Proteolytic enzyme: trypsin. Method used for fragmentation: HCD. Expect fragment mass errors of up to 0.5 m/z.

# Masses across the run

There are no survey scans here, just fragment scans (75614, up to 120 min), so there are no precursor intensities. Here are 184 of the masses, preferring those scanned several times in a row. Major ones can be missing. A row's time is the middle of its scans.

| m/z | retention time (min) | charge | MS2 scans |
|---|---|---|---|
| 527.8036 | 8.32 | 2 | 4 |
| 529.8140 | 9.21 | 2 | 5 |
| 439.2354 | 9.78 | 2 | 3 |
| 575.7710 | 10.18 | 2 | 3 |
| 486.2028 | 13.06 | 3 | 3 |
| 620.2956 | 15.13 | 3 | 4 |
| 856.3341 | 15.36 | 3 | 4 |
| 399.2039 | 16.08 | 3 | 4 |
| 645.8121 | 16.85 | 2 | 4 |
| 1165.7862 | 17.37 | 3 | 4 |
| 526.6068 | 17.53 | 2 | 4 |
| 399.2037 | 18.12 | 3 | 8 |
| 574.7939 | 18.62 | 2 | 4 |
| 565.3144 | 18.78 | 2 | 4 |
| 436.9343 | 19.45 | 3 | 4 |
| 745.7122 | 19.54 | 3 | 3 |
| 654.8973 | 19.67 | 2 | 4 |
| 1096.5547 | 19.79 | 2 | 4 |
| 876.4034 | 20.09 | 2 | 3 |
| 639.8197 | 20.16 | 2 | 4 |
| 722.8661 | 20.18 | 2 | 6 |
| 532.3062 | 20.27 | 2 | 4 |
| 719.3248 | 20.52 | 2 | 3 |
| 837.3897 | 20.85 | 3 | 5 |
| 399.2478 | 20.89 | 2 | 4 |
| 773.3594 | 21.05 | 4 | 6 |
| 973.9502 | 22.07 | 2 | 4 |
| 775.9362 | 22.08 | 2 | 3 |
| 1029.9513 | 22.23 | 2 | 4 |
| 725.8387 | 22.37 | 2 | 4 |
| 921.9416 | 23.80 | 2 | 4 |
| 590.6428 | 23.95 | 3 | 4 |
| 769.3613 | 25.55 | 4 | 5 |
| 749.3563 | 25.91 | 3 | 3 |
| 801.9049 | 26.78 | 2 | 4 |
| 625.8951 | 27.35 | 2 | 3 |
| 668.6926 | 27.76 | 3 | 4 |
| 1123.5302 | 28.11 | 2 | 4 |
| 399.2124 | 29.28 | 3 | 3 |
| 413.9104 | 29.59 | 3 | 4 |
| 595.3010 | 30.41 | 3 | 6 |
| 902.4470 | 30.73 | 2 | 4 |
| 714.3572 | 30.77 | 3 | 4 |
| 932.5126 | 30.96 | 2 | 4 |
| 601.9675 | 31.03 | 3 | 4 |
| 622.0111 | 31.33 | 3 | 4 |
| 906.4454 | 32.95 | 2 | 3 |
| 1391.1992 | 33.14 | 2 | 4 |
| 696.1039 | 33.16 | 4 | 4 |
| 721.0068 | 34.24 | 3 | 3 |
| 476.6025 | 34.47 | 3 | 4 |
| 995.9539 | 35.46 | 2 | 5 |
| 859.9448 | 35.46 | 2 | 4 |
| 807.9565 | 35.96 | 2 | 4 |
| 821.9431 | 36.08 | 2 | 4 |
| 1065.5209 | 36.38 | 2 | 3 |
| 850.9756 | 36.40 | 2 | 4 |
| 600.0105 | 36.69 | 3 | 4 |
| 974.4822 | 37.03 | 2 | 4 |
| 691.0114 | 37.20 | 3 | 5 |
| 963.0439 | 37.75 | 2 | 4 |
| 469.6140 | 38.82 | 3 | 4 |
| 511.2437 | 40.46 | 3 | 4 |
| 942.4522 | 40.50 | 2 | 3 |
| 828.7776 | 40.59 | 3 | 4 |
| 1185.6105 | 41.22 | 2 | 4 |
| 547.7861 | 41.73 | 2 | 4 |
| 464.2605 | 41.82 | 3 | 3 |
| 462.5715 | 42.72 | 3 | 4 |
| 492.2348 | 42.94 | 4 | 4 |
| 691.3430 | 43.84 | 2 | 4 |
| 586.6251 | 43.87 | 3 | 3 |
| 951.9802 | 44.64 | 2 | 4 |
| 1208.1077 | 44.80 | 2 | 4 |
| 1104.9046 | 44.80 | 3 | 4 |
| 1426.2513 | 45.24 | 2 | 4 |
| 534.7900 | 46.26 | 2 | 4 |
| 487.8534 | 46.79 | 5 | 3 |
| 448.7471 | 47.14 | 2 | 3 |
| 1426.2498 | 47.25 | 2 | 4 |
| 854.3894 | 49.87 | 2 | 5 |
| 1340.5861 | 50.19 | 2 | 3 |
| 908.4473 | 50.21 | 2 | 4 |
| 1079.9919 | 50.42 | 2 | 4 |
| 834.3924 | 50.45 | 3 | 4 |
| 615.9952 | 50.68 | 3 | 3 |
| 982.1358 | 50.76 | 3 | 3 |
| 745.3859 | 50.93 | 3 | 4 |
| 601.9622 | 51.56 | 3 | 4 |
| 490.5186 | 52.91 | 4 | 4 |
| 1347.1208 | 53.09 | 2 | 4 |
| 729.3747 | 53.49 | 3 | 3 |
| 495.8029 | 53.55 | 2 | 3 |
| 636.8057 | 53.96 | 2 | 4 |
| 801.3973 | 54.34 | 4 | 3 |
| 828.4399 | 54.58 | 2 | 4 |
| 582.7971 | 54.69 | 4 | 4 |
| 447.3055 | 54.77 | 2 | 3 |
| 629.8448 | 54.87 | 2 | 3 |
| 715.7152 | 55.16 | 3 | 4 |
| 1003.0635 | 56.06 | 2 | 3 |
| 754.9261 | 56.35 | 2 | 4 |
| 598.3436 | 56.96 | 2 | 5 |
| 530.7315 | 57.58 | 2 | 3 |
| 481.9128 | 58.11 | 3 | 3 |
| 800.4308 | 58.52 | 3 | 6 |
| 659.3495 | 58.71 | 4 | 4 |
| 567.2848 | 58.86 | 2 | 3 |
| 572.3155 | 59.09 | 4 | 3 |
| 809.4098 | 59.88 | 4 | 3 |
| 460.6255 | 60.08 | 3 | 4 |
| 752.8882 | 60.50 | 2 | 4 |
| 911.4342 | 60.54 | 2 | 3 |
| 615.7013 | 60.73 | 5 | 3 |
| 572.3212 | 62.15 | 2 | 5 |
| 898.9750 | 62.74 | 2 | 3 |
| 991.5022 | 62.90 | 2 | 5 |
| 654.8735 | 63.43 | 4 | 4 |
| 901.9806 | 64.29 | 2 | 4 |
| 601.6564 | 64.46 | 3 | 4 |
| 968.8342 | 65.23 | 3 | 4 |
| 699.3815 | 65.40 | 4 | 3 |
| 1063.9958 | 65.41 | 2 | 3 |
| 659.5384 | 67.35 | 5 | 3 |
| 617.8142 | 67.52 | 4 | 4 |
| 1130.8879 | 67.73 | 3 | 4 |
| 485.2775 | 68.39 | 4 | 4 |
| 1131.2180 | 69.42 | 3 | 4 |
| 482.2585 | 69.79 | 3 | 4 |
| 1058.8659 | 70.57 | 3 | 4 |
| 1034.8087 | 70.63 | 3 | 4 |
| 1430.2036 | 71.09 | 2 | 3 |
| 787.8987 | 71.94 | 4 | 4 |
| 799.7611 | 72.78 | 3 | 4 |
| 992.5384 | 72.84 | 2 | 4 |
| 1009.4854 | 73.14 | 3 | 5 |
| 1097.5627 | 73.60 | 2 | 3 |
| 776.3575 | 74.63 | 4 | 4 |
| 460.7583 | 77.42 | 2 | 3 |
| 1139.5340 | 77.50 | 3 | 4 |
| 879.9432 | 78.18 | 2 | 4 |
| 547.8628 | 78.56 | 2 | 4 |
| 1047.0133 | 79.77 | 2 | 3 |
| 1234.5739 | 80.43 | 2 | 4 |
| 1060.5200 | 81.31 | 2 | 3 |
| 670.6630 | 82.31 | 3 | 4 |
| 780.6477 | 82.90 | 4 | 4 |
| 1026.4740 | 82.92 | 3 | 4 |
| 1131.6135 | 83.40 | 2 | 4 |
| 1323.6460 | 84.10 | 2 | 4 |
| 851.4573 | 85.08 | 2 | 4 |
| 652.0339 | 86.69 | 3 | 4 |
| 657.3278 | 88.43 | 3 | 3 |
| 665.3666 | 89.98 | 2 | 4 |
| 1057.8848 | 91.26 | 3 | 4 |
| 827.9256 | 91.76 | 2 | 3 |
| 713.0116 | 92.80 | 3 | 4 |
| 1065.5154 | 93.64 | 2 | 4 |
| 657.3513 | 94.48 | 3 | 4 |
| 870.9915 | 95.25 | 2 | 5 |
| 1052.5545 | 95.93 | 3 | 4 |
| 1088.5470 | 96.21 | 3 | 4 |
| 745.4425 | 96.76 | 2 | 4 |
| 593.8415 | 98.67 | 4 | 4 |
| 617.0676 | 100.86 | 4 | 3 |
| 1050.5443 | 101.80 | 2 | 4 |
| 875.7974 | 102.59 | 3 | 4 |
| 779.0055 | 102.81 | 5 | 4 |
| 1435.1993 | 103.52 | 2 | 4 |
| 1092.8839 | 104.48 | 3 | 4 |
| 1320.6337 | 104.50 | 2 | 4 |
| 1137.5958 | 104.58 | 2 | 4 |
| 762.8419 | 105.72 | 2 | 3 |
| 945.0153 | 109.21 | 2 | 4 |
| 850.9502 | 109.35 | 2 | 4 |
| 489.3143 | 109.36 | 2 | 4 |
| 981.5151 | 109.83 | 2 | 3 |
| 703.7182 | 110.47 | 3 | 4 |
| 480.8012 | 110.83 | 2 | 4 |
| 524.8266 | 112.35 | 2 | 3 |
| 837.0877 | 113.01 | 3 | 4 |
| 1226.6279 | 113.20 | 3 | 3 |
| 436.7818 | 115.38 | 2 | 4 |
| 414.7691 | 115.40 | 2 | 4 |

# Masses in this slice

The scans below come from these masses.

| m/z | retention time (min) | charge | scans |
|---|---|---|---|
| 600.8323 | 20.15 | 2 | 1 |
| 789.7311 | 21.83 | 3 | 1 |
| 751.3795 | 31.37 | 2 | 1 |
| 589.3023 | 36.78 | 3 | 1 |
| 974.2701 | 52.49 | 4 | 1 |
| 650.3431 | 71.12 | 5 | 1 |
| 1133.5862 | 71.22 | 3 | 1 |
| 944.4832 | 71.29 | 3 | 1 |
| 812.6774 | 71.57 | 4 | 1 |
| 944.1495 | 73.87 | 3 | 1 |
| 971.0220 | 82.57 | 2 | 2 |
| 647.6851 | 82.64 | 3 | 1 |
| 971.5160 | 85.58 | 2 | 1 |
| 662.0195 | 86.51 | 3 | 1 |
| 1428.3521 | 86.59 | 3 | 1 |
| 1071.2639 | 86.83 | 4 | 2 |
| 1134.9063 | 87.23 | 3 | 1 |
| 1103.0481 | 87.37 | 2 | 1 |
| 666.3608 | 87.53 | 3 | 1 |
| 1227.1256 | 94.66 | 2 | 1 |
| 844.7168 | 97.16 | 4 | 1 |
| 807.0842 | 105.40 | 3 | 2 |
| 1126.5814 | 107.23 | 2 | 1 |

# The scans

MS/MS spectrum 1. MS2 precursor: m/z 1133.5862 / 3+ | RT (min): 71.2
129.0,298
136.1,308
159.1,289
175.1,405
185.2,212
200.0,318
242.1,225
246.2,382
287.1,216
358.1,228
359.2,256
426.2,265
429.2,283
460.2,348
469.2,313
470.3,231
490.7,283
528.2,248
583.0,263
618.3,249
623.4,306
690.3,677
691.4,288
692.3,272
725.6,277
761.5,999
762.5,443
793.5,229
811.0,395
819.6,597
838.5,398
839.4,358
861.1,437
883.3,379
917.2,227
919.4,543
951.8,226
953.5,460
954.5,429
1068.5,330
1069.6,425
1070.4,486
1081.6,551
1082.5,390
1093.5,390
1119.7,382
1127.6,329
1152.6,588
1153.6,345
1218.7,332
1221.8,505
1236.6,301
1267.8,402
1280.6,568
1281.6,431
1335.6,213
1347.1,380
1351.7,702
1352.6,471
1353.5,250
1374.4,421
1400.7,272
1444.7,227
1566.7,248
Marked peaks: 175.1 y1 +R, 246.2 y2 +A, 359.2 y3 +L, 460.2 y4 +T, 623.4 y5 +Y, 838.5 y7 +SQ, 953.5 y8 +N[+0.9840], 1081.6 y9 +Q, 1152.6 y10 +A, 1280.6 y11 +Q, 1351.7 y12 +A, 1566.7 y14 +SQ, 469.2 b4, 883.3 b8, 490.7 b9++ +P, 1093.5 b10 +I, 583.0 b11++ +A, 618.3 b12++ +A, 761.5 b15++ +SQA, 811.0 b16++ +V, 917.2 b18++ +VL, 951.8 b19-H2O++, 129.0 a1 or b2++, 1127.6 precursor-H2O+++, 136.1 imm. Y, 1281.6 y11 M+1, 1352.6 y12 M+1
Proposed peptide: RVVNPSDDPIAASQAVVLSQAQAQN[+0.9840]SQYTLAR (fair) or RVVNPSDDPIAASQAVVLSQAQAQNSQ[+0.9840]YTLAR (speculative)

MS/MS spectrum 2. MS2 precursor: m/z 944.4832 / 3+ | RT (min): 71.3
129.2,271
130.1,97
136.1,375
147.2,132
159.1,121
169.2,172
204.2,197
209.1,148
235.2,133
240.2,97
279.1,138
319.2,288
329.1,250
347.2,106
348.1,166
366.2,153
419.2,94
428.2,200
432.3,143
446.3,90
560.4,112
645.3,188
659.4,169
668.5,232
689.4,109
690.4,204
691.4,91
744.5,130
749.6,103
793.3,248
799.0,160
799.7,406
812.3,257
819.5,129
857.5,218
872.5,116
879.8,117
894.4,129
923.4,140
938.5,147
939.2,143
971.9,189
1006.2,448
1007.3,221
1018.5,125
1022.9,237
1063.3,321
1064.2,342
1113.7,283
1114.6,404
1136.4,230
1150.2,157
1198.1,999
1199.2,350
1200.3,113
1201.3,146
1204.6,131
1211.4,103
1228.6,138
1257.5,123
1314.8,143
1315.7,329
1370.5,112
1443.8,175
Marked peaks: 147.2 y1 +K, 204.2 y2 +G, 319.2 y3 +N[+0.9840], 432.3 y4 +I, 689.4 y7 +TGV, 1018.5 y10 +ETV, 1204.6 y12 +DA, 793.3 b6, 894.4 b7 +T, 1136.4 b9 +LE, 668.5 b11++ +KA, 971.9 b16++, 1022.9 b17++ +T, 1257.5 b22++, 1314.8 b23++ +N[+0.9840], 1063.3 b18-H2O++, 1113.7 b19-H2O++, 129.2 a1 or y1-H2O, 938.5 precursor-H2O+++, 136.1 imm. Y, 159.1 imm. W
Proposed peptide: RHEAWITLEKAYEDAETVTGVIN[+0.9840]GK (firm)

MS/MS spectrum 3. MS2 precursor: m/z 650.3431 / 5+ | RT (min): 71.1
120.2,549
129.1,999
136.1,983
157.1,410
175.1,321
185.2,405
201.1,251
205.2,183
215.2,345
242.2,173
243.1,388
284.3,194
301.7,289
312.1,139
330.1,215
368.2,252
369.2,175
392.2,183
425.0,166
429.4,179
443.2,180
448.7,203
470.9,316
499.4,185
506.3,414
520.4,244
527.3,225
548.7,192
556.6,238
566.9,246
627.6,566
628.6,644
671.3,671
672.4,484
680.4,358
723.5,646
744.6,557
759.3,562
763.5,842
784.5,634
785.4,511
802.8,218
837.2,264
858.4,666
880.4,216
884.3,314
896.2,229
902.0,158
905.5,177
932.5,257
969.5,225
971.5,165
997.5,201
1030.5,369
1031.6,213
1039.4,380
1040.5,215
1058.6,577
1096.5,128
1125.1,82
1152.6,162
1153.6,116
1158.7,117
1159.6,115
Marked peaks: 175.1 y1 +R, 884.3 y7, 997.5 y8 +I, 499.4 y8++, 905.5 y16++, 969.5 y17++ +K, 392.2 b6++, 896.2 b7 +L, 448.7 b7++, 784.5 b13++, 157.1 y1-H2O, 120.2 a1, 1096.5 b9 or y9, 136.1 imm. Y
Proposed peptide: M[+15.9949]RTSQYLLSTLKETPADAEVISHQLMLR (good)

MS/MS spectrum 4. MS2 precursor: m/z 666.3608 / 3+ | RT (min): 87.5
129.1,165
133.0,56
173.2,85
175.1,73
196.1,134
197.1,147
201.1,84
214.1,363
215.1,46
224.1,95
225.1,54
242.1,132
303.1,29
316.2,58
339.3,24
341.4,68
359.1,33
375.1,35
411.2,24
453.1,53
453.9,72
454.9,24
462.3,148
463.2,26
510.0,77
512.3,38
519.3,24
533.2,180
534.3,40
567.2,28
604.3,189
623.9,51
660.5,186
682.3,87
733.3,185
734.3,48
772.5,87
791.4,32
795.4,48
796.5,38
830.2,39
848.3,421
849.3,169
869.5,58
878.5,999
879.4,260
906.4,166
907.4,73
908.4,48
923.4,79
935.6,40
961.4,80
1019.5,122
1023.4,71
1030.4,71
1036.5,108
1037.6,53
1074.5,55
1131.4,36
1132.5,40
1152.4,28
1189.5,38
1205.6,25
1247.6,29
Marked peaks: 175.1 y1 +R, 375.1 y3 +SI, 462.3 y4 +S, 533.2 y5 +A, 604.3 y6 +A, 733.3 y7 +E, 848.3 y8 +D, 961.4 y9 +I, 1074.5 y10 +L, 1189.5 y11 +D, 772.5 y14++ +K[+42.0106]AI, 878.5 y16++ +PD, 242.1 b2 +QL, 923.4 b8, 1036.5 b9 +L, 869.5 y16-H2O++, 224.1 b2-H2O, 791.4 b7-NH3, 906.4 b8-NH3, 1019.5 b9-NH3, 1132.5 b10-NH3, 1247.6 b11-NH3, 214.1 a2, 660.5 precursor-H2O+++, 463.2 y4 M+1, 534.3 y5 M+1, 734.3 y7 M+1, 849.3 y8 M+1, 907.4 b8-NH3 M+1, 1037.6 b9 M+1
Proposed peptide: QLPDK[+42.0106]AIDLIDEAASSIR (fair)

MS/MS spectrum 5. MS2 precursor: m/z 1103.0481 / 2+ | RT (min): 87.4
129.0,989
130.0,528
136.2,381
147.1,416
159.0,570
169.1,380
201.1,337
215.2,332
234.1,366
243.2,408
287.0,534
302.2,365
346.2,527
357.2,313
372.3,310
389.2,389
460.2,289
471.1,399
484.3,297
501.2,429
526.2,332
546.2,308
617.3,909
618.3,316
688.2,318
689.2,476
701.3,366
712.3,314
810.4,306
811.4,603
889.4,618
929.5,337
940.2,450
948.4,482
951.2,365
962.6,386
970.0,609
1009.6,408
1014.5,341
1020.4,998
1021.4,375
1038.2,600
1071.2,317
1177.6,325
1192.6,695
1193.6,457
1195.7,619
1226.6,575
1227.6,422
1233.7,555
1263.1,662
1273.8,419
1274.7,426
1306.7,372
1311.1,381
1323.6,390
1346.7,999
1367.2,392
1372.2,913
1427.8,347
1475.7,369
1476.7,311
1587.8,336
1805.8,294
Marked peaks: 147.1 y1 +K, 346.2 y3 +QA, 689.2 y6 +DDL, 889.4 y8 +TV, 1020.4 y9 +M, 1233.7 y11 +NV, 617.3 y11++, 1346.7 y12 +L, 1475.7 y13 +E, 1805.8 y16 +SGW, 287.0 b3 +ASQ, 129.0 y1-H2O, 526.2 b6-H2O, 712.3 b7-H2O, 1021.4 y9 M+1, 1476.7 y13 M+1
Proposed peptide: ASQLSGWELNVMTVDDLQAK (firm)

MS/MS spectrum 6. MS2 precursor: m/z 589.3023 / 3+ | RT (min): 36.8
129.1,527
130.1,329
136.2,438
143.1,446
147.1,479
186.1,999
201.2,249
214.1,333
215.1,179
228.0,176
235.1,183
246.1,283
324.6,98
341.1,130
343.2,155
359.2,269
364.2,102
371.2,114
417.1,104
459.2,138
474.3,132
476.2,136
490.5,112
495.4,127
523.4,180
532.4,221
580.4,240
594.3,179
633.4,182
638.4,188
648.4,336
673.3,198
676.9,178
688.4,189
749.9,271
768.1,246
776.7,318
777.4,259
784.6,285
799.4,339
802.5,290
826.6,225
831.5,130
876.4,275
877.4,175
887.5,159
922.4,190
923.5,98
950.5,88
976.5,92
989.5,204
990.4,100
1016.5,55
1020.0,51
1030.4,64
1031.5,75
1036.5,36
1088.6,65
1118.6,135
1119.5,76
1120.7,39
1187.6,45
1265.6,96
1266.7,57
Marked peaks: 147.1 y1 +K, 876.4 y8, 989.5 y9 +L, 495.4 y9++, 1118.6 y10 +E, 1265.6 y11 +F, 633.4 y11++, 676.9 y12++ +S, 776.7 y14++ +EA, 826.6 y15++ +V, 214.1 b2 +NV, 343.2 b3 +E, 648.4 b6 +ASF, 1119.5 b10, 129.1 y1-H2O, 768.1 y14-H2O++, 186.1 a2, 877.4 y8 M+1, 990.4 y9 M+1, 1120.7 b10 M+1, 1266.7 y11 M+1
Proposed peptide: NVEASFELNDASKTIK (firm)

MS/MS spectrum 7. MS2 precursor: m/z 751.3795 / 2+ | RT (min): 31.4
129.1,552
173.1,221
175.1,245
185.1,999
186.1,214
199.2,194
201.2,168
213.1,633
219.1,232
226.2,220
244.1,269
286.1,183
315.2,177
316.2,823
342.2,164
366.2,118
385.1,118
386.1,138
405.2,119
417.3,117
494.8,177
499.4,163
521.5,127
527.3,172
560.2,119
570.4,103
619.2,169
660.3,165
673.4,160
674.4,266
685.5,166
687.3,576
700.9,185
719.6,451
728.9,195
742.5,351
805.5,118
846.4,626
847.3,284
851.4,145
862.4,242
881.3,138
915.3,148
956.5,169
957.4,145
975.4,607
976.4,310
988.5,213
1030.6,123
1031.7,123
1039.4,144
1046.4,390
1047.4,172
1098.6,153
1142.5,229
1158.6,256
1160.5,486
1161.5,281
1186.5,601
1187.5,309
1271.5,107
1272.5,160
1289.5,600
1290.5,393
Marked peaks: 219.1 y2 +SI, 316.2 y3 +P, 417.3 y4 +T, 674.4 y6 +RT, 846.4 y8 +GD, 975.4 y9 +E, 1046.4 y10 +A, 1160.5 y11 +N, 1289.5 y12 +E, 213.1 b2 +VL, 342.2 b3 +E, 527.3 b5 +NA, 1186.5 b11, 1142.5 y11-H2O, 1271.5 y12-H2O, 1272.5 y12-NH3, 185.1 a2, 1158.6 a11, 742.5 precursor-H2O++, 847.3 y8 M+1, 976.4 y9 M+1, 1047.4 y10 M+1, 1161.5 y11 M+1, 1187.5 b11 M+1, 1290.5 y12 M+1
Proposed peptide: VLENAEGDRTTPSI (firm)

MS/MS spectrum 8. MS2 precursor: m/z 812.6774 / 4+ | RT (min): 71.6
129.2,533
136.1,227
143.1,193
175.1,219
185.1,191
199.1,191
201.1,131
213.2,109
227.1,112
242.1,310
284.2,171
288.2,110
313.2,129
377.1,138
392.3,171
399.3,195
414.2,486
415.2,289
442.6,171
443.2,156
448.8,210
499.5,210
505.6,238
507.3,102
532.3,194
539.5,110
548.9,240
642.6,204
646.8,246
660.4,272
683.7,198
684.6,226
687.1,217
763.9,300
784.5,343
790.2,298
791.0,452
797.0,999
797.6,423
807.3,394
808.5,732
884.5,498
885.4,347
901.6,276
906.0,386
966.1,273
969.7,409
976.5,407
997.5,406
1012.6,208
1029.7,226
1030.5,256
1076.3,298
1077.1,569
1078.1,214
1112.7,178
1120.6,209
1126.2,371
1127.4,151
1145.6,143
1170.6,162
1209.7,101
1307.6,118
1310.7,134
The same neutral mass as scan 3, in a different charge state and at about the same time. The peaks in common include that scan's b6++, b7++, b13++, y1, y7, y8, y8++ and y17++.
Marked peaks: 175.1 y1 +R, 288.2 y2 +L, 532.3 y4 +LM, 660.4 y5 +Q, 797.6 y6 +H, 399.3 y6++, 884.5 y7 +S, 997.5 y8 +I, 499.5 y8++, 969.7 y17++, 684.6 y18+++ +L, 1120.6 y20++ +ST, 392.3 b6++, 448.8 b7++ +L, 1310.7 b11, 784.5 b13++ +KE, 976.5 b17++, 1126.2 b20++ +AEV, 377.1 a3, 548.9 b9++ or y9++, 646.8 y17+++ or b11-H2O++, 808.5 precursor-H2O++++, 136.1 imm. Y, 885.4 y7 M+1
Proposed peptide: M[+15.9949]RTSQYLLSTLKETPADAEVISHQLMLR (firm)

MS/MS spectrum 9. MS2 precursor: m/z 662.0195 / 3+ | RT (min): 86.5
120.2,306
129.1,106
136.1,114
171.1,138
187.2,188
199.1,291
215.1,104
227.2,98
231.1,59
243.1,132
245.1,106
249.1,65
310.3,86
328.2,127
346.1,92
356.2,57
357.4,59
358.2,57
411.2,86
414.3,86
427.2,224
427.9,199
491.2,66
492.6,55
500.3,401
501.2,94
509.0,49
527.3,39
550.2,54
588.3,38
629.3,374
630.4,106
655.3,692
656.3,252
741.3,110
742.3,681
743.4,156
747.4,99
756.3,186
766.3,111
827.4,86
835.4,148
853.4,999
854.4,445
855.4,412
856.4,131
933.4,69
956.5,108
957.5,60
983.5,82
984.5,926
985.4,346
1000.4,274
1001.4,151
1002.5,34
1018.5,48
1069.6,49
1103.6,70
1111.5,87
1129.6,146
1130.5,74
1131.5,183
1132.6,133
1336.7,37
Marked peaks: 411.2 y3 +TYK, 655.3 y5 +PF, 328.2 y5++, 756.3 y6 +T, 853.4 y7 +P, 427.2 y7++, 1000.4 y8 +F, 1129.6 y9 +E, 500.3 b4, 629.3 b5 +E, 742.3 b6 +L, 984.5 b8 +LE, 492.6 b8++, 1131.5 b9 +F, 835.4 y7-H2O, 1111.5 y9-H2O, 245.1 a2, 827.4 a7, 1103.6 a9, 120.2 imm. F, 136.1 imm. Y, 501.2 b4 M+1, 630.4 b5 M+1, 656.3 y5 M+1, 743.4 b6 M+1, 854.4 y7 M+1, 985.4 b8 M+1, 1001.4 y8 M+1, 1130.5 y9 M+1, 1132.6 b9 M+1
Proposed peptide: [+43.0058]-TKLNELLEFPTPFTYK (fair)

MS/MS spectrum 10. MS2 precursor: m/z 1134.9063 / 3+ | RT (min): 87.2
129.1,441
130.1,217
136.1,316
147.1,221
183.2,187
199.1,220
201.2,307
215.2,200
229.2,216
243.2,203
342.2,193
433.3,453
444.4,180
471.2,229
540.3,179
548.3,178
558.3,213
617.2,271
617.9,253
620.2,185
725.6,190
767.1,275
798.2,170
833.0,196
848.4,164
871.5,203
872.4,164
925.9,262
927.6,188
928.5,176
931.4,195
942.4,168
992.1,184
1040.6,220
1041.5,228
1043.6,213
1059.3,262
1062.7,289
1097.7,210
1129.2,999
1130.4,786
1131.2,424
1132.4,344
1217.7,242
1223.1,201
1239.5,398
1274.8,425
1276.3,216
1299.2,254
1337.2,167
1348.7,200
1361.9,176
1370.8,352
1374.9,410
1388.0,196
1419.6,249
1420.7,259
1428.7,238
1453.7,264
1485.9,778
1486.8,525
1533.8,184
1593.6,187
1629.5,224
Marked peaks: 147.1 y1 +K, 433.3 y4 +QSA, 548.3 y5 +D, 617.2 y11++, 1348.7 y12 +D, 1419.6 y13 +A, 767.1 y14++ +I, 1217.7 y21++, 1374.9 y24++ +ANE, 229.2 b2 +EV, 342.2 b3 +L, 471.2 b4 +E, 1239.5 b11, 620.2 b11++, 725.6 b13++ +PL, 871.5 b15++ +YE, 1370.8 b24++, 1428.7 b25++ +D, 1485.9 b26++ +D, 1593.6 b28++ +QS, 1062.7 b28+++, 129.1 y1-H2O, 1361.9 b24-H2O++, 201.2 a2, 1129.2 precursor-H2O+++, 136.1 imm. Y, 1420.7 y13 M+1
Proposed peptide: EVLEALANERNPLYEEIADVTIRTDDQSAK (firm)

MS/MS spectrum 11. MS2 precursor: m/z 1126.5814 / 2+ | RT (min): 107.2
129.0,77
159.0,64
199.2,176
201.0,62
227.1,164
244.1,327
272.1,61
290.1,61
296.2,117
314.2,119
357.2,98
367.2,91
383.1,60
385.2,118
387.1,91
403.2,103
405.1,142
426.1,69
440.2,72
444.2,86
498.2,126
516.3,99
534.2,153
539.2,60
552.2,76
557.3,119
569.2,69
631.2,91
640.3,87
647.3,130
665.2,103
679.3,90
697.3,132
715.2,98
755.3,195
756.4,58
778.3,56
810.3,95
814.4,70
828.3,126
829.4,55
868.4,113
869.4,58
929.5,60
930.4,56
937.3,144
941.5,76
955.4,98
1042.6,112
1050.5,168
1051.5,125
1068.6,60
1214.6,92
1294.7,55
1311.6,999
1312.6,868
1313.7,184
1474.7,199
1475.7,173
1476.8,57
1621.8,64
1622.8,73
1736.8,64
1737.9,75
Marked peaks: 244.1 y2 +PK, 357.2 y3 +I, 444.2 y4 +S, 557.3 y5 +I, 814.4 y8 +AAD, 929.5 y9 +D, 1042.6 y10 +L, 1214.6 y12 +TA, 1311.6 y13 +P, 1474.7 y14 +Y, 1621.8 y15 +F, 1736.8 y16 +D, 227.1 b2 +LI, 314.2 b3 +S, 385.2 b4 +A, 516.3 b5 +M, 631.2 b6 +D, 778.3 b7 +F, 941.5 b8 +Y, 129.0 y1-H2O, 426.1 y4-H2O, 539.2 y5-H2O, 1294.7 y13-NH3, 647.3 y13-H2O++, 296.2 b3-H2O, 367.2 b4-H2O, 498.2 b5-H2O, 199.2 a2, 1312.6 y13 M+1, 1475.7 y14 M+1, 1622.8 y15 M+1, 1737.9 y16 M+1
Proposed peptide: LISAMDFYPTALDAADISIPK (firm)

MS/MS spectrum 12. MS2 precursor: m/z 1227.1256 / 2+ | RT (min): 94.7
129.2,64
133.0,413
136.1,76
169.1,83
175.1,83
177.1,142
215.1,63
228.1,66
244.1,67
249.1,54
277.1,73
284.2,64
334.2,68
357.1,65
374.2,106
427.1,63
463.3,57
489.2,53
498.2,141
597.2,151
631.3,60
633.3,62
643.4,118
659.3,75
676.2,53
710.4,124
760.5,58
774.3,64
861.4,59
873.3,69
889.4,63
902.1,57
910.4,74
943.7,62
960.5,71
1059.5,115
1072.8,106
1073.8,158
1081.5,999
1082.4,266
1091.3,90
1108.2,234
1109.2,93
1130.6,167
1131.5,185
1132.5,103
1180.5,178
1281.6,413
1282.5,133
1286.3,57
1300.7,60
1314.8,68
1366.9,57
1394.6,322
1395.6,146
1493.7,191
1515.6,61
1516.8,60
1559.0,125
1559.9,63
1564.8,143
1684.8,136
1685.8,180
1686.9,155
Marked peaks: 175.1 y1 +R, 374.2 y3 +AQ, 489.2 y4 +D, 1081.5 y9, 1180.5 y10 +V, 1281.6 y11 +T, 1394.6 y12 +I, 1493.7 y13 +V, 1564.8 y14 +A, 277.1 b2 +YL, 334.2 b3 +G, 463.3 b4 +E, 659.3 b6 +PV, 760.5 b7 +T, 889.4 b8 +E, 960.5 b9 +A, 1059.5 b10 +V, 357.1 y3-NH3, 1685.8 b16-H2O, 249.1 a2, 631.3 a6, 861.4 a8, 1082.4 y9 M+1, 1282.5 y11 M+1, 1395.6 y12 M+1, 1686.9 b16-H2O M+1
Proposed peptide: YLGEPVTEAVITVPAYFNDAQR (firm)

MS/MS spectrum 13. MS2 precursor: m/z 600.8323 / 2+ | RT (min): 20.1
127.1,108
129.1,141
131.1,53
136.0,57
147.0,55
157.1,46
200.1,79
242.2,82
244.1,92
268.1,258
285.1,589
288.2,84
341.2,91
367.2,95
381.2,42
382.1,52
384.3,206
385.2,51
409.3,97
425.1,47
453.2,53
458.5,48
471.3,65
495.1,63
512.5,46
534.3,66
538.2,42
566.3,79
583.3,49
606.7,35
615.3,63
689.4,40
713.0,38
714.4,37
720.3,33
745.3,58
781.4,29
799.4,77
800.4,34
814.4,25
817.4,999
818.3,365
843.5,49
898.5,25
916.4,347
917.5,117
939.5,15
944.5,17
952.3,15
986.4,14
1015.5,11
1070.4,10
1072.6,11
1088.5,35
Marked peaks: 689.4 y5, 817.4 y6 +Q, 409.3 y6++, 916.4 y7 +V, 285.1 b2 +RQ, 384.3 b3 +V, 157.1 y1-H2O, 799.4 y6-H2O, 268.1 b2-NH3, 367.2 b3-NH3, 495.1 b4-NH3, 129.1 a1, 714.4 a6, 385.2 b3 M+1, 818.3 y6 M+1, 917.5 y7 M+1
Proposed peptide: RQVQTERQR (good)

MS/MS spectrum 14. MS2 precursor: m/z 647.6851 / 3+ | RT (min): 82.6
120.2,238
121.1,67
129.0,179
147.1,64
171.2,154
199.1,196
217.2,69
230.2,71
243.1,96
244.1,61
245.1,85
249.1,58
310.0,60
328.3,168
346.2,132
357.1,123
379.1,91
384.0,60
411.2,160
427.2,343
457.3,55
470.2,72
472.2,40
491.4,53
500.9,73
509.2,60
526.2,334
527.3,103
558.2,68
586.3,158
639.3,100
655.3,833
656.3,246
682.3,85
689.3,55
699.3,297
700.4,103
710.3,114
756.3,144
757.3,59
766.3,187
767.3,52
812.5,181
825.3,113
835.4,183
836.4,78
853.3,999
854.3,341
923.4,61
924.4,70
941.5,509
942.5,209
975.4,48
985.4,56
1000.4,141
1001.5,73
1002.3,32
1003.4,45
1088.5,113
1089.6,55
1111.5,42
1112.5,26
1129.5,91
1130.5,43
Marked peaks: 147.1 y1 +K, 310.0 y2 +Y, 411.2 y3 +T, 558.2 y4 +F, 655.3 y5 +P, 328.3 y5++, 756.3 y6 +T, 379.1 y6++, 853.3 y7 +P, 427.2 y7++, 1000.4 y8 +F, 500.9 y8++, 1129.5 y9 +E, 230.2 b2 +TK, 457.3 b4 +LN, 586.3 b5 +E, 699.3 b6 +L, 812.5 b7 +L, 941.5 b8 +E, 1088.5 b9 +F, 766.3 b13++, 129.0 y1-H2O, 835.4 y7-H2O, 1111.5 y9-H2O, 682.3 b6-NH3, 923.4 b8-H2O, 924.4 b8-NH3, 120.2 imm. F, 656.3 y5 M+1, 700.4 b6 M+1, 757.3 y6 M+1, 854.3 y7 M+1, 942.5 b8 M+1, 1001.5 y8 M+1, 1089.6 b9 M+1, 1112.5 y9-H2O M+1, 1130.5 y9 M+1
Proposed peptide: TKLNELLEFPTPFTYK (firm)

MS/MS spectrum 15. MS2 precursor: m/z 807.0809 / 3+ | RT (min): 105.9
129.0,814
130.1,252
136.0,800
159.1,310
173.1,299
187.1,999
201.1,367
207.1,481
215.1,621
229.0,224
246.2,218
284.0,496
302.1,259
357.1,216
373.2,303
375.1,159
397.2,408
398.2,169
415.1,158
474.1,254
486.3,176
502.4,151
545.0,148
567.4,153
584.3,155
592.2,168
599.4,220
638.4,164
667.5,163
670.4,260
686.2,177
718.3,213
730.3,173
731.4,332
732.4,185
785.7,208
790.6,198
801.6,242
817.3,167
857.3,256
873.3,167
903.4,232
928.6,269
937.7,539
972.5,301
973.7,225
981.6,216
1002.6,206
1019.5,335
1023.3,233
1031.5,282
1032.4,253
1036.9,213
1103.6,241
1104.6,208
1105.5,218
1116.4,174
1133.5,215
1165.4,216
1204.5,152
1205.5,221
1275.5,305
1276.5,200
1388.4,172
Marked peaks: 246.2 y2 +VK, 375.1 y3 +E, 731.4 y6 +AWV, 903.4 y8 +GD, 1133.5 y10 +DN[+0.9840], 567.4 y10++, 1204.5 y11 +A, 1275.5 y12 +A, 638.4 y12++, 937.7 y17++, 215.1 b2 +DV, 302.1 b3 +S, 415.1 b4 +I, 1031.5 b9, 1023.3 b19++, 129.0 y1-H2O, 357.1 y3-H2O, 928.6 y17-H2O++, 284.0 b3-H2O, 397.2 b4-H2O, 599.4 b11-H2O++, 187.1 a2, 159.1 imm. W, 732.4 y6 M+1, 1276.5 y12 M+1
Proposed peptide: DVSIMPFKIIAADN[+0.9840]GDAWVEVK (good)

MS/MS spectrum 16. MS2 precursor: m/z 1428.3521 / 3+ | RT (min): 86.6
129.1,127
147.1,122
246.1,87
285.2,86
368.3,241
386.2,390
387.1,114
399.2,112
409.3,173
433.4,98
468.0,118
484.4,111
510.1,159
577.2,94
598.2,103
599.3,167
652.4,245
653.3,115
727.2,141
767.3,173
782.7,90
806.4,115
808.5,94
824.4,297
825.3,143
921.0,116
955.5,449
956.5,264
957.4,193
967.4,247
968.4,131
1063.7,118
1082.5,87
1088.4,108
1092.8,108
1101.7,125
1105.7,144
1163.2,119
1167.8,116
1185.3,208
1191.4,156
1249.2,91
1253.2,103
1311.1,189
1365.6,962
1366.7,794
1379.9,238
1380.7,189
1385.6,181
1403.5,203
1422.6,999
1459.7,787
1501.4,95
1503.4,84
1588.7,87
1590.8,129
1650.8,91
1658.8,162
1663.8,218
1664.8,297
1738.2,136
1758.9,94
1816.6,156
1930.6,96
Marked peaks: 147.1 y1 +K, 246.1 y2 +V, 409.3 y3 +Y, 510.1 y4 +T, 652.4 y6 +AA, 767.3 y7 +D, 967.4 y9 +SI, 484.4 y9++, 1082.5 y10 +D, 1365.6 y12 +PW, 1663.8 y15 +NAL, 1185.3 y21++, 1664.8 y30++, 1385.6 y38+++, 285.2 b3 +KGV, 386.2 b4 +T, 598.2 b6 +PD, 824.4 b8 +II, 955.5 b9 +M, 577.2 b11++ +PT, 1253.2 b23++, 1311.1 b24++ +D, 1403.5 b26++ +NA, 1459.7 b27++ +L, 1658.8 b30++ +PWD, 1758.9 b32++ +SI, 1816.6 b33++ +D, 129.1 y1-H2O, 806.4 b8-H2O, 1422.6 precursor-H2O+++, 387.1 b4 M+1, 653.3 y6 M+1, 825.3 b8 M+1, 956.5 b9 M+1, 968.4 y9 M+1, 1366.7 y12 M+1
Proposed peptide: KGVTPDIIMPTGN[+0.9840]EETETGEKFEDNALPWDSIDAATYVK (speculative) or KGVTPDIIMPTGNEETETGEKFEDN[+0.9840]ALPWDSIDAATYVK (speculative)

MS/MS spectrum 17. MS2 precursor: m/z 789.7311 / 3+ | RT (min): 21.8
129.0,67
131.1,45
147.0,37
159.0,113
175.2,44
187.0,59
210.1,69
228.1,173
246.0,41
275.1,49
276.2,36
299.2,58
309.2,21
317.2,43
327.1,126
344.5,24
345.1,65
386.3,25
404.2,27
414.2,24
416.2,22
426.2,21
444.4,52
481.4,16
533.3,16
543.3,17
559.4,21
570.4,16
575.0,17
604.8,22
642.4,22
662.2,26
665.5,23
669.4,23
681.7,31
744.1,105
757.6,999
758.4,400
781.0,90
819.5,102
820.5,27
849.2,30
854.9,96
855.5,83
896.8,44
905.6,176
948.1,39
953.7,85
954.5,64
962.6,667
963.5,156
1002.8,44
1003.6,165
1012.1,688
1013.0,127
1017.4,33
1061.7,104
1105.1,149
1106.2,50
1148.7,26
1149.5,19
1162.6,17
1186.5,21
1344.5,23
Marked peaks: 147.0 y1 +K, 275.1 y2 +K, 404.2 y3 +E, 533.3 y4 +E, 819.5 y13++, 854.9 y14++ +A, 905.6 y15++ +T, 962.6 y16++ +N, 1012.1 y17++ +V, 1061.7 y18++ +V, 1105.1 y19++ +S, 1148.7 y20++ +S, 159.0 b2 +AS, 246.0 b3 +S, 345.1 b4 +V, 444.4 b5 +V, 386.3 y3-H2O, 953.7 y16-H2O++, 228.1 b3-H2O, 327.1 b4-H2O, 426.2 b5-H2O, 131.1 a2
Proposed peptide: ASSVVNTAFEQREVSQTEEKK (firm)

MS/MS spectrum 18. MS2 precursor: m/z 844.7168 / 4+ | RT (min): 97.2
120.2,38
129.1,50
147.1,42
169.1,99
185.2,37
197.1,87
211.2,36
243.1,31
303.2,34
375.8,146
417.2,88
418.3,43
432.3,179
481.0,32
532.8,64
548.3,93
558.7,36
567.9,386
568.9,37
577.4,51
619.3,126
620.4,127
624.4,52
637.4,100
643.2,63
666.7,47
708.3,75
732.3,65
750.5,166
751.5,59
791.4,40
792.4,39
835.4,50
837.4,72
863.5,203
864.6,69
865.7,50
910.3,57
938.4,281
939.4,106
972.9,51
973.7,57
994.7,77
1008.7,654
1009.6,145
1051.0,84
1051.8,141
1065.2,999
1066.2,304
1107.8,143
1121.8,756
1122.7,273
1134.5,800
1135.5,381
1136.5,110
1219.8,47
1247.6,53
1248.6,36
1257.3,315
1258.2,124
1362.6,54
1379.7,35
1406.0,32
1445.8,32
Marked peaks: 147.1 y1 +K, 303.2 y3 +GV, 708.3 y6 +FEE, 837.4 y7 +E, 938.4 y8 +T, 1134.5 y10 +PV, 567.9 y10++, 1247.6 y11 +L, 624.4 y11++, 1257.3 y22++, 637.4 b6, 750.5 b7 +L, 375.8 b7++, 863.5 b8 +L, 481.0 b9++ +P, 1445.8 b13, 1008.7 b18++, 1065.2 b19++ +I, 1121.8 b20++ +L, 1219.8 b22++ +PV, 129.1 y1-H2O, 197.1 b2-NH3, 619.3 b6-H2O, 620.4 b6-NH3, 432.3 y4 or b8++, 120.2 imm. F, 751.5 b7 M+1, 864.6 b8 M+1, 939.4 y8 M+1, 1135.5 y10 M+1, 1248.6 y11 M+1
Proposed peptide: GRPIVNLLPLEQDERITAILPVTEFEEGVK (firm)

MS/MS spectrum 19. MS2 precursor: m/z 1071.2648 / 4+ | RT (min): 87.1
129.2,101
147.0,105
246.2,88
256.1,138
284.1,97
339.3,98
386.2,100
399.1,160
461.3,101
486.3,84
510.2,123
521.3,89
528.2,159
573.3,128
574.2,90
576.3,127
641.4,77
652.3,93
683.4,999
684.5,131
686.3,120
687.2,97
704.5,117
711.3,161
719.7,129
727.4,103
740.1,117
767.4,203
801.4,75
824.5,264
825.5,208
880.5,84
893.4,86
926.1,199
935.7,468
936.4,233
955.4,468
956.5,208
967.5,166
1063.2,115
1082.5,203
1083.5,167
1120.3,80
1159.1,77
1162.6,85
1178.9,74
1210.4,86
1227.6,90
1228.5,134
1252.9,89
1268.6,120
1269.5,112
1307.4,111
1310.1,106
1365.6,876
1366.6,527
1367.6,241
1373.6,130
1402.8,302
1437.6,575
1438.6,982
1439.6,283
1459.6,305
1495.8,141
Marked peaks: 147.0 y1 +K, 246.2 y2 +V, 510.2 y4 +TY, 652.3 y6 +AA, 767.4 y7 +D, 880.5 y8 +I, 967.5 y9 +S, 1082.5 y10 +D, 1268.6 y11 +W, 1365.6 y12 +P, 740.1 y13++ +L, 386.2 b4, 711.3 b7 +PDI, 824.5 b8 +I, 955.4 b9 +M, 727.4 b14++, 1310.1 b24++, 1402.8 b26++ +NA, 935.7 b26+++, 1459.6 b27++ +L, 129.2 y1-H2O, 1178.9 b22-H2O++, 683.4 y12++ or a7, 956.5 b9 M+1, 1083.5 y10 M+1, 1269.5 y11 M+1, 1366.6 y12 M+1
Proposed peptide: KGVTPDIIMPTGNEETETGEKFEDNALPWDSIDAATYVK (firm)

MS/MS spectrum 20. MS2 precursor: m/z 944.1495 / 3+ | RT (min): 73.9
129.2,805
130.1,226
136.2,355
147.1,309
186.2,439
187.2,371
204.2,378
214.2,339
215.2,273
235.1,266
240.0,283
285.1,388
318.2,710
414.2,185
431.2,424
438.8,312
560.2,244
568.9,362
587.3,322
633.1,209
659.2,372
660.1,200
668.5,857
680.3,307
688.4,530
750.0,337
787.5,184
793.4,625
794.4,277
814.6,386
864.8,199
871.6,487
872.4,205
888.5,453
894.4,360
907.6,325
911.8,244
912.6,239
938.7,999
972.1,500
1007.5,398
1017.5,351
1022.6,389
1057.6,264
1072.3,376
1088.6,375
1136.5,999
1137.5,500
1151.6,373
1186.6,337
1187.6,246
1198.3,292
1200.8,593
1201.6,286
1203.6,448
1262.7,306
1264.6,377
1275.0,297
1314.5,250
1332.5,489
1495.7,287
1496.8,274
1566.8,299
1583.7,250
Against scan 2, this peptide measures about 1.00 Da lighter. Shared peaks include scan 2's b7, b9, b11++, b16++, b17++, b23++, y1 and y2.
Marked peaks: 147.1 y1 +K, 204.2 y2 +G, 318.2 y3 +N, 431.2 y4 +I, 587.3 y6 +GV, 688.4 y7 +T, 787.5 y8 +V, 888.5 y9 +T, 1017.5 y10 +E, 1088.6 y11 +A, 1203.6 y12 +D, 1332.5 y13 +E, 1495.7 y14 +Y, 1566.8 y15 +A, 793.4 b6, 894.4 b7 +T, 1007.5 b8 +L, 1136.5 b9 +E, 568.9 b9++, 1264.6 b10 +K, 633.1 b10++, 668.5 b11++ +A, 750.0 b12++ +Y, 814.6 b13++ +E, 872.4 b14++ +D, 907.6 b15++ +A, 972.1 b16++ +E, 1022.6 b17++ +T, 1072.3 b18++ +V, 1200.8 b21++ +TGV, 1314.5 b23++ +IN, 186.2 y2-H2O, 414.2 y4-NH3, 129.2 a1 or y1-H2O, 680.3 b5 or y19+++, 136.2 imm. Y, 794.4 b6 M+1, 1137.5 b9 M+1, 1496.8 y14 M+1
Proposed peptide: RHEAWITLEKAYEDAETVTGVINGK (firm)

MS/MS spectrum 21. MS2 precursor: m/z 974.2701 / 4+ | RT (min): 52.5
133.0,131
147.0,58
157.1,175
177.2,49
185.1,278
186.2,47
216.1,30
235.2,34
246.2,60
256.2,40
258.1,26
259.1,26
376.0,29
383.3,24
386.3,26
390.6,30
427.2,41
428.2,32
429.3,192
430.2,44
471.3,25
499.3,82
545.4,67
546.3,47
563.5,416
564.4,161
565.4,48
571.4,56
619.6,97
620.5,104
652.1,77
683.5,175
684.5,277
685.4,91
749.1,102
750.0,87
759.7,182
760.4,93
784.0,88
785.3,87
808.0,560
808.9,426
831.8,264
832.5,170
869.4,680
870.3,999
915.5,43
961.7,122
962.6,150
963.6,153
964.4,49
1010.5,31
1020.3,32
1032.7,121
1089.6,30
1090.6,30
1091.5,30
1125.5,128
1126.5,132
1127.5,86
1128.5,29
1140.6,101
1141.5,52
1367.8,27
Marked peaks: 147.0 y1 +K, 246.2 y2 +V, 620.5 y11++, 1367.8 y12 +Q, 684.5 y12++, 749.1 y13++ +Q[+0.9840], 376.0 b3 +DLM[+15.9949], 683.5 b6 +HGL, 1010.5 b9 +ITL, 869.4 a8, 962.6 y25+++ or y17++
Proposed peptide: DLM[+15.9949]HGLITLMLDSRIEDLEEGQ[+0.9840]QVIRSVNLLVVK (tentative) or DLM[+15.9949]HGLITLMLDSRIEDLEEGQQVIRSVNLLVVK via the M+1 peak (speculative) or DLM[+15.9949]HGLITLMLDSRIEDLEEGQQ[+0.9840]VIRSVNLLVVK (speculative)

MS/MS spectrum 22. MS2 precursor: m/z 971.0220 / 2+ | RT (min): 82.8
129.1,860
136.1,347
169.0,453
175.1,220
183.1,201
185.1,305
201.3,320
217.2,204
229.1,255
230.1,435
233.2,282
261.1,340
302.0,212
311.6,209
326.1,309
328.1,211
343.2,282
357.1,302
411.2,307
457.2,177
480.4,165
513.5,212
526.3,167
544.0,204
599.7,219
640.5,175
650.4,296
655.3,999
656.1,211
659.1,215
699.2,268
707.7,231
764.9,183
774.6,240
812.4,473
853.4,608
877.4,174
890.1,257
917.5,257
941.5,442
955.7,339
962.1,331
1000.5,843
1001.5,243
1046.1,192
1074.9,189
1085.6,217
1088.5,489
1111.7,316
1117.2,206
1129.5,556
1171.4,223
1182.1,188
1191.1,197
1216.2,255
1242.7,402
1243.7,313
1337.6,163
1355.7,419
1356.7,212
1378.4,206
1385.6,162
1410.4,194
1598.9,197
The same neutral mass as scan 14, at another charge and at about the same time. Shared peaks include that scan's b7, b8, b9, y3, y5, y7, y8 and y9.
Marked peaks: 411.2 y3 +TYK, 655.3 y5 +PF, 853.4 y7 +PT, 1000.5 y8 +F, 1129.5 y9 +E, 1242.7 y10 +L, 1355.7 y11 +L, 1598.9 y13 +NE, 230.1 b2 +TK, 343.2 b3 +L, 457.2 b4 +N, 699.2 b6 +EL, 812.4 b7 +L, 941.5 b8 +E, 1088.5 b9 +F, 129.1 y1-H2O, 1337.6 y11-H2O, 326.1 b3-NH3, 962.1 precursor-H2O++, 136.1 imm. Y, 656.1 y5 M+1, 1001.5 y8 M+1, 1243.7 y10 M+1, 1356.7 y11 M+1
Proposed peptide: TKLNELLEFPTPFTYK (firm)

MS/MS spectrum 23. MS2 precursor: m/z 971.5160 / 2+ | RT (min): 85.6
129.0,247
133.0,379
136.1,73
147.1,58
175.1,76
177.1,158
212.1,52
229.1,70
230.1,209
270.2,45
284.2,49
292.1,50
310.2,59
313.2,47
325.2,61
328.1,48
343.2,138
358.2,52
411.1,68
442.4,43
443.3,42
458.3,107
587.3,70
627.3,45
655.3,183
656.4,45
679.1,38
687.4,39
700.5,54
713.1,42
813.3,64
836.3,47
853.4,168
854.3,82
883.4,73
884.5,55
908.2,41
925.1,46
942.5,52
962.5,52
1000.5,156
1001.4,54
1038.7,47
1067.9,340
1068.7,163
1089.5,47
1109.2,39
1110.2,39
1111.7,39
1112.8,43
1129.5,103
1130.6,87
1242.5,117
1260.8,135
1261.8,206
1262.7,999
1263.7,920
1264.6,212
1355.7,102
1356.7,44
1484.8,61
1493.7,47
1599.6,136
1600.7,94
Relative to scan 14, the neutral mass is about 0.98 Da heavier. Shared peaks include scan 14's b2, y1, y2, y3, y5, y7, y8 and y9.
Marked peaks: 147.1 y1 +K, 310.2 y2 +Y, 411.1 y3 +T, 655.3 y5 +PF, 853.4 y7 +PT, 1000.5 y8 +F, 1129.5 y9 +E, 1242.5 y10 +L, 1355.7 y11 +L, 1484.8 y12 +E, 1599.6 y13 +N[+0.9840], 230.1 b2 +TK, 343.2 b3 +L, 458.3 b4 +N[+0.9840], 587.3 b5 +E, 700.5 b6 +L, 942.5 b8 +LE, 1089.5 b9 +F, 129.0 y1-H2O, 292.1 y2-H2O, 836.3 y7-NH3, 212.1 b2-H2O, 325.2 b3-H2O, 962.5 precursor-H2O++, 136.1 imm. Y, 656.4 y5 M+1, 854.3 y7 M+1, 1001.4 y8 M+1, 1130.6 y9 M+1, 1600.7 y13 M+1
Proposed peptide: TKLN[+0.9840]ELLEFPTPFTYK (firm)

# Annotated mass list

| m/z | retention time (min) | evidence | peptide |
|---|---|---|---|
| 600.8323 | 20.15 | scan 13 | RQVQTERQR |
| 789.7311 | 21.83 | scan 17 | ASSVVNTAFEQREVSQTEEKK |
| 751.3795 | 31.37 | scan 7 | VLENAEGDRTTPSI |
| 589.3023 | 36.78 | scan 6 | NVEASFELNDASKTIK |
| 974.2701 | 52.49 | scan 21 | DLM[+15.9949]HGLITLMLDSRIEDLEEGQ[+0.9840]QVIRSVNLLVVK (uncertain) |
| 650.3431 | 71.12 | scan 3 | M[+15.9949]RTSQYLLSTLKETPADAEVISHQLMLR |
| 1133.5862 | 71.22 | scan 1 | RVVNPSDDPIAASQAVVLSQAQAQN[+0.9840]SQYTLAR (site uncertain) |
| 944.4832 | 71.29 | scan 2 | RHEAWITLEKAYEDAETVTGVIN[+0.9840]GK |
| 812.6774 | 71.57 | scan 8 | M[+15.9949]RTSQYLLSTLKETPADAEVISHQLMLR |
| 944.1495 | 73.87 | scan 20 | RHEAWITLEKAYEDAETVTGVINGK |
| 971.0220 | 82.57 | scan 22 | TKLNELLEFPTPFTYK |
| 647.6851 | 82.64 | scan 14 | TKLNELLEFPTPFTYK |
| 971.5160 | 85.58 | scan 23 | TKLN[+0.9840]ELLEFPTPFTYK |
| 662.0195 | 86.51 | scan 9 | [+43.0058]-TKLNELLEFPTPFTYK (uncertain) |
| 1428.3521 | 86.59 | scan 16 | KGVTPDIIMPTGN[+0.9840]EETETGEKFEDNALPWDSIDAATYVK (only a guess) |
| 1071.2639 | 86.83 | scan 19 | KGVTPDIIMPTGNEETETGEKFEDNALPWDSIDAATYVK |
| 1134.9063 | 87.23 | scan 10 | EVLEALANERNPLYEEIADVTIRTDDQSAK |
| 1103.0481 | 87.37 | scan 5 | ASQLSGWELNVMTVDDLQAK |
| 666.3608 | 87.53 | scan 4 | QLPDK[+42.0106]AIDLIDEAASSIR (uncertain) |
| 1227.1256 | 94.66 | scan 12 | YLGEPVTEAVITVPAYFNDAQR |
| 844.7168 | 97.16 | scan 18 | GRPIVNLLPLEQDERITAILPVTEFEEGVK |
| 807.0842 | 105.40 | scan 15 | DVSIMPFKIIAADN[+0.9840]GDAWVEVK |
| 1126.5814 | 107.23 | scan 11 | LISAMDFYPTALDAADISIPK |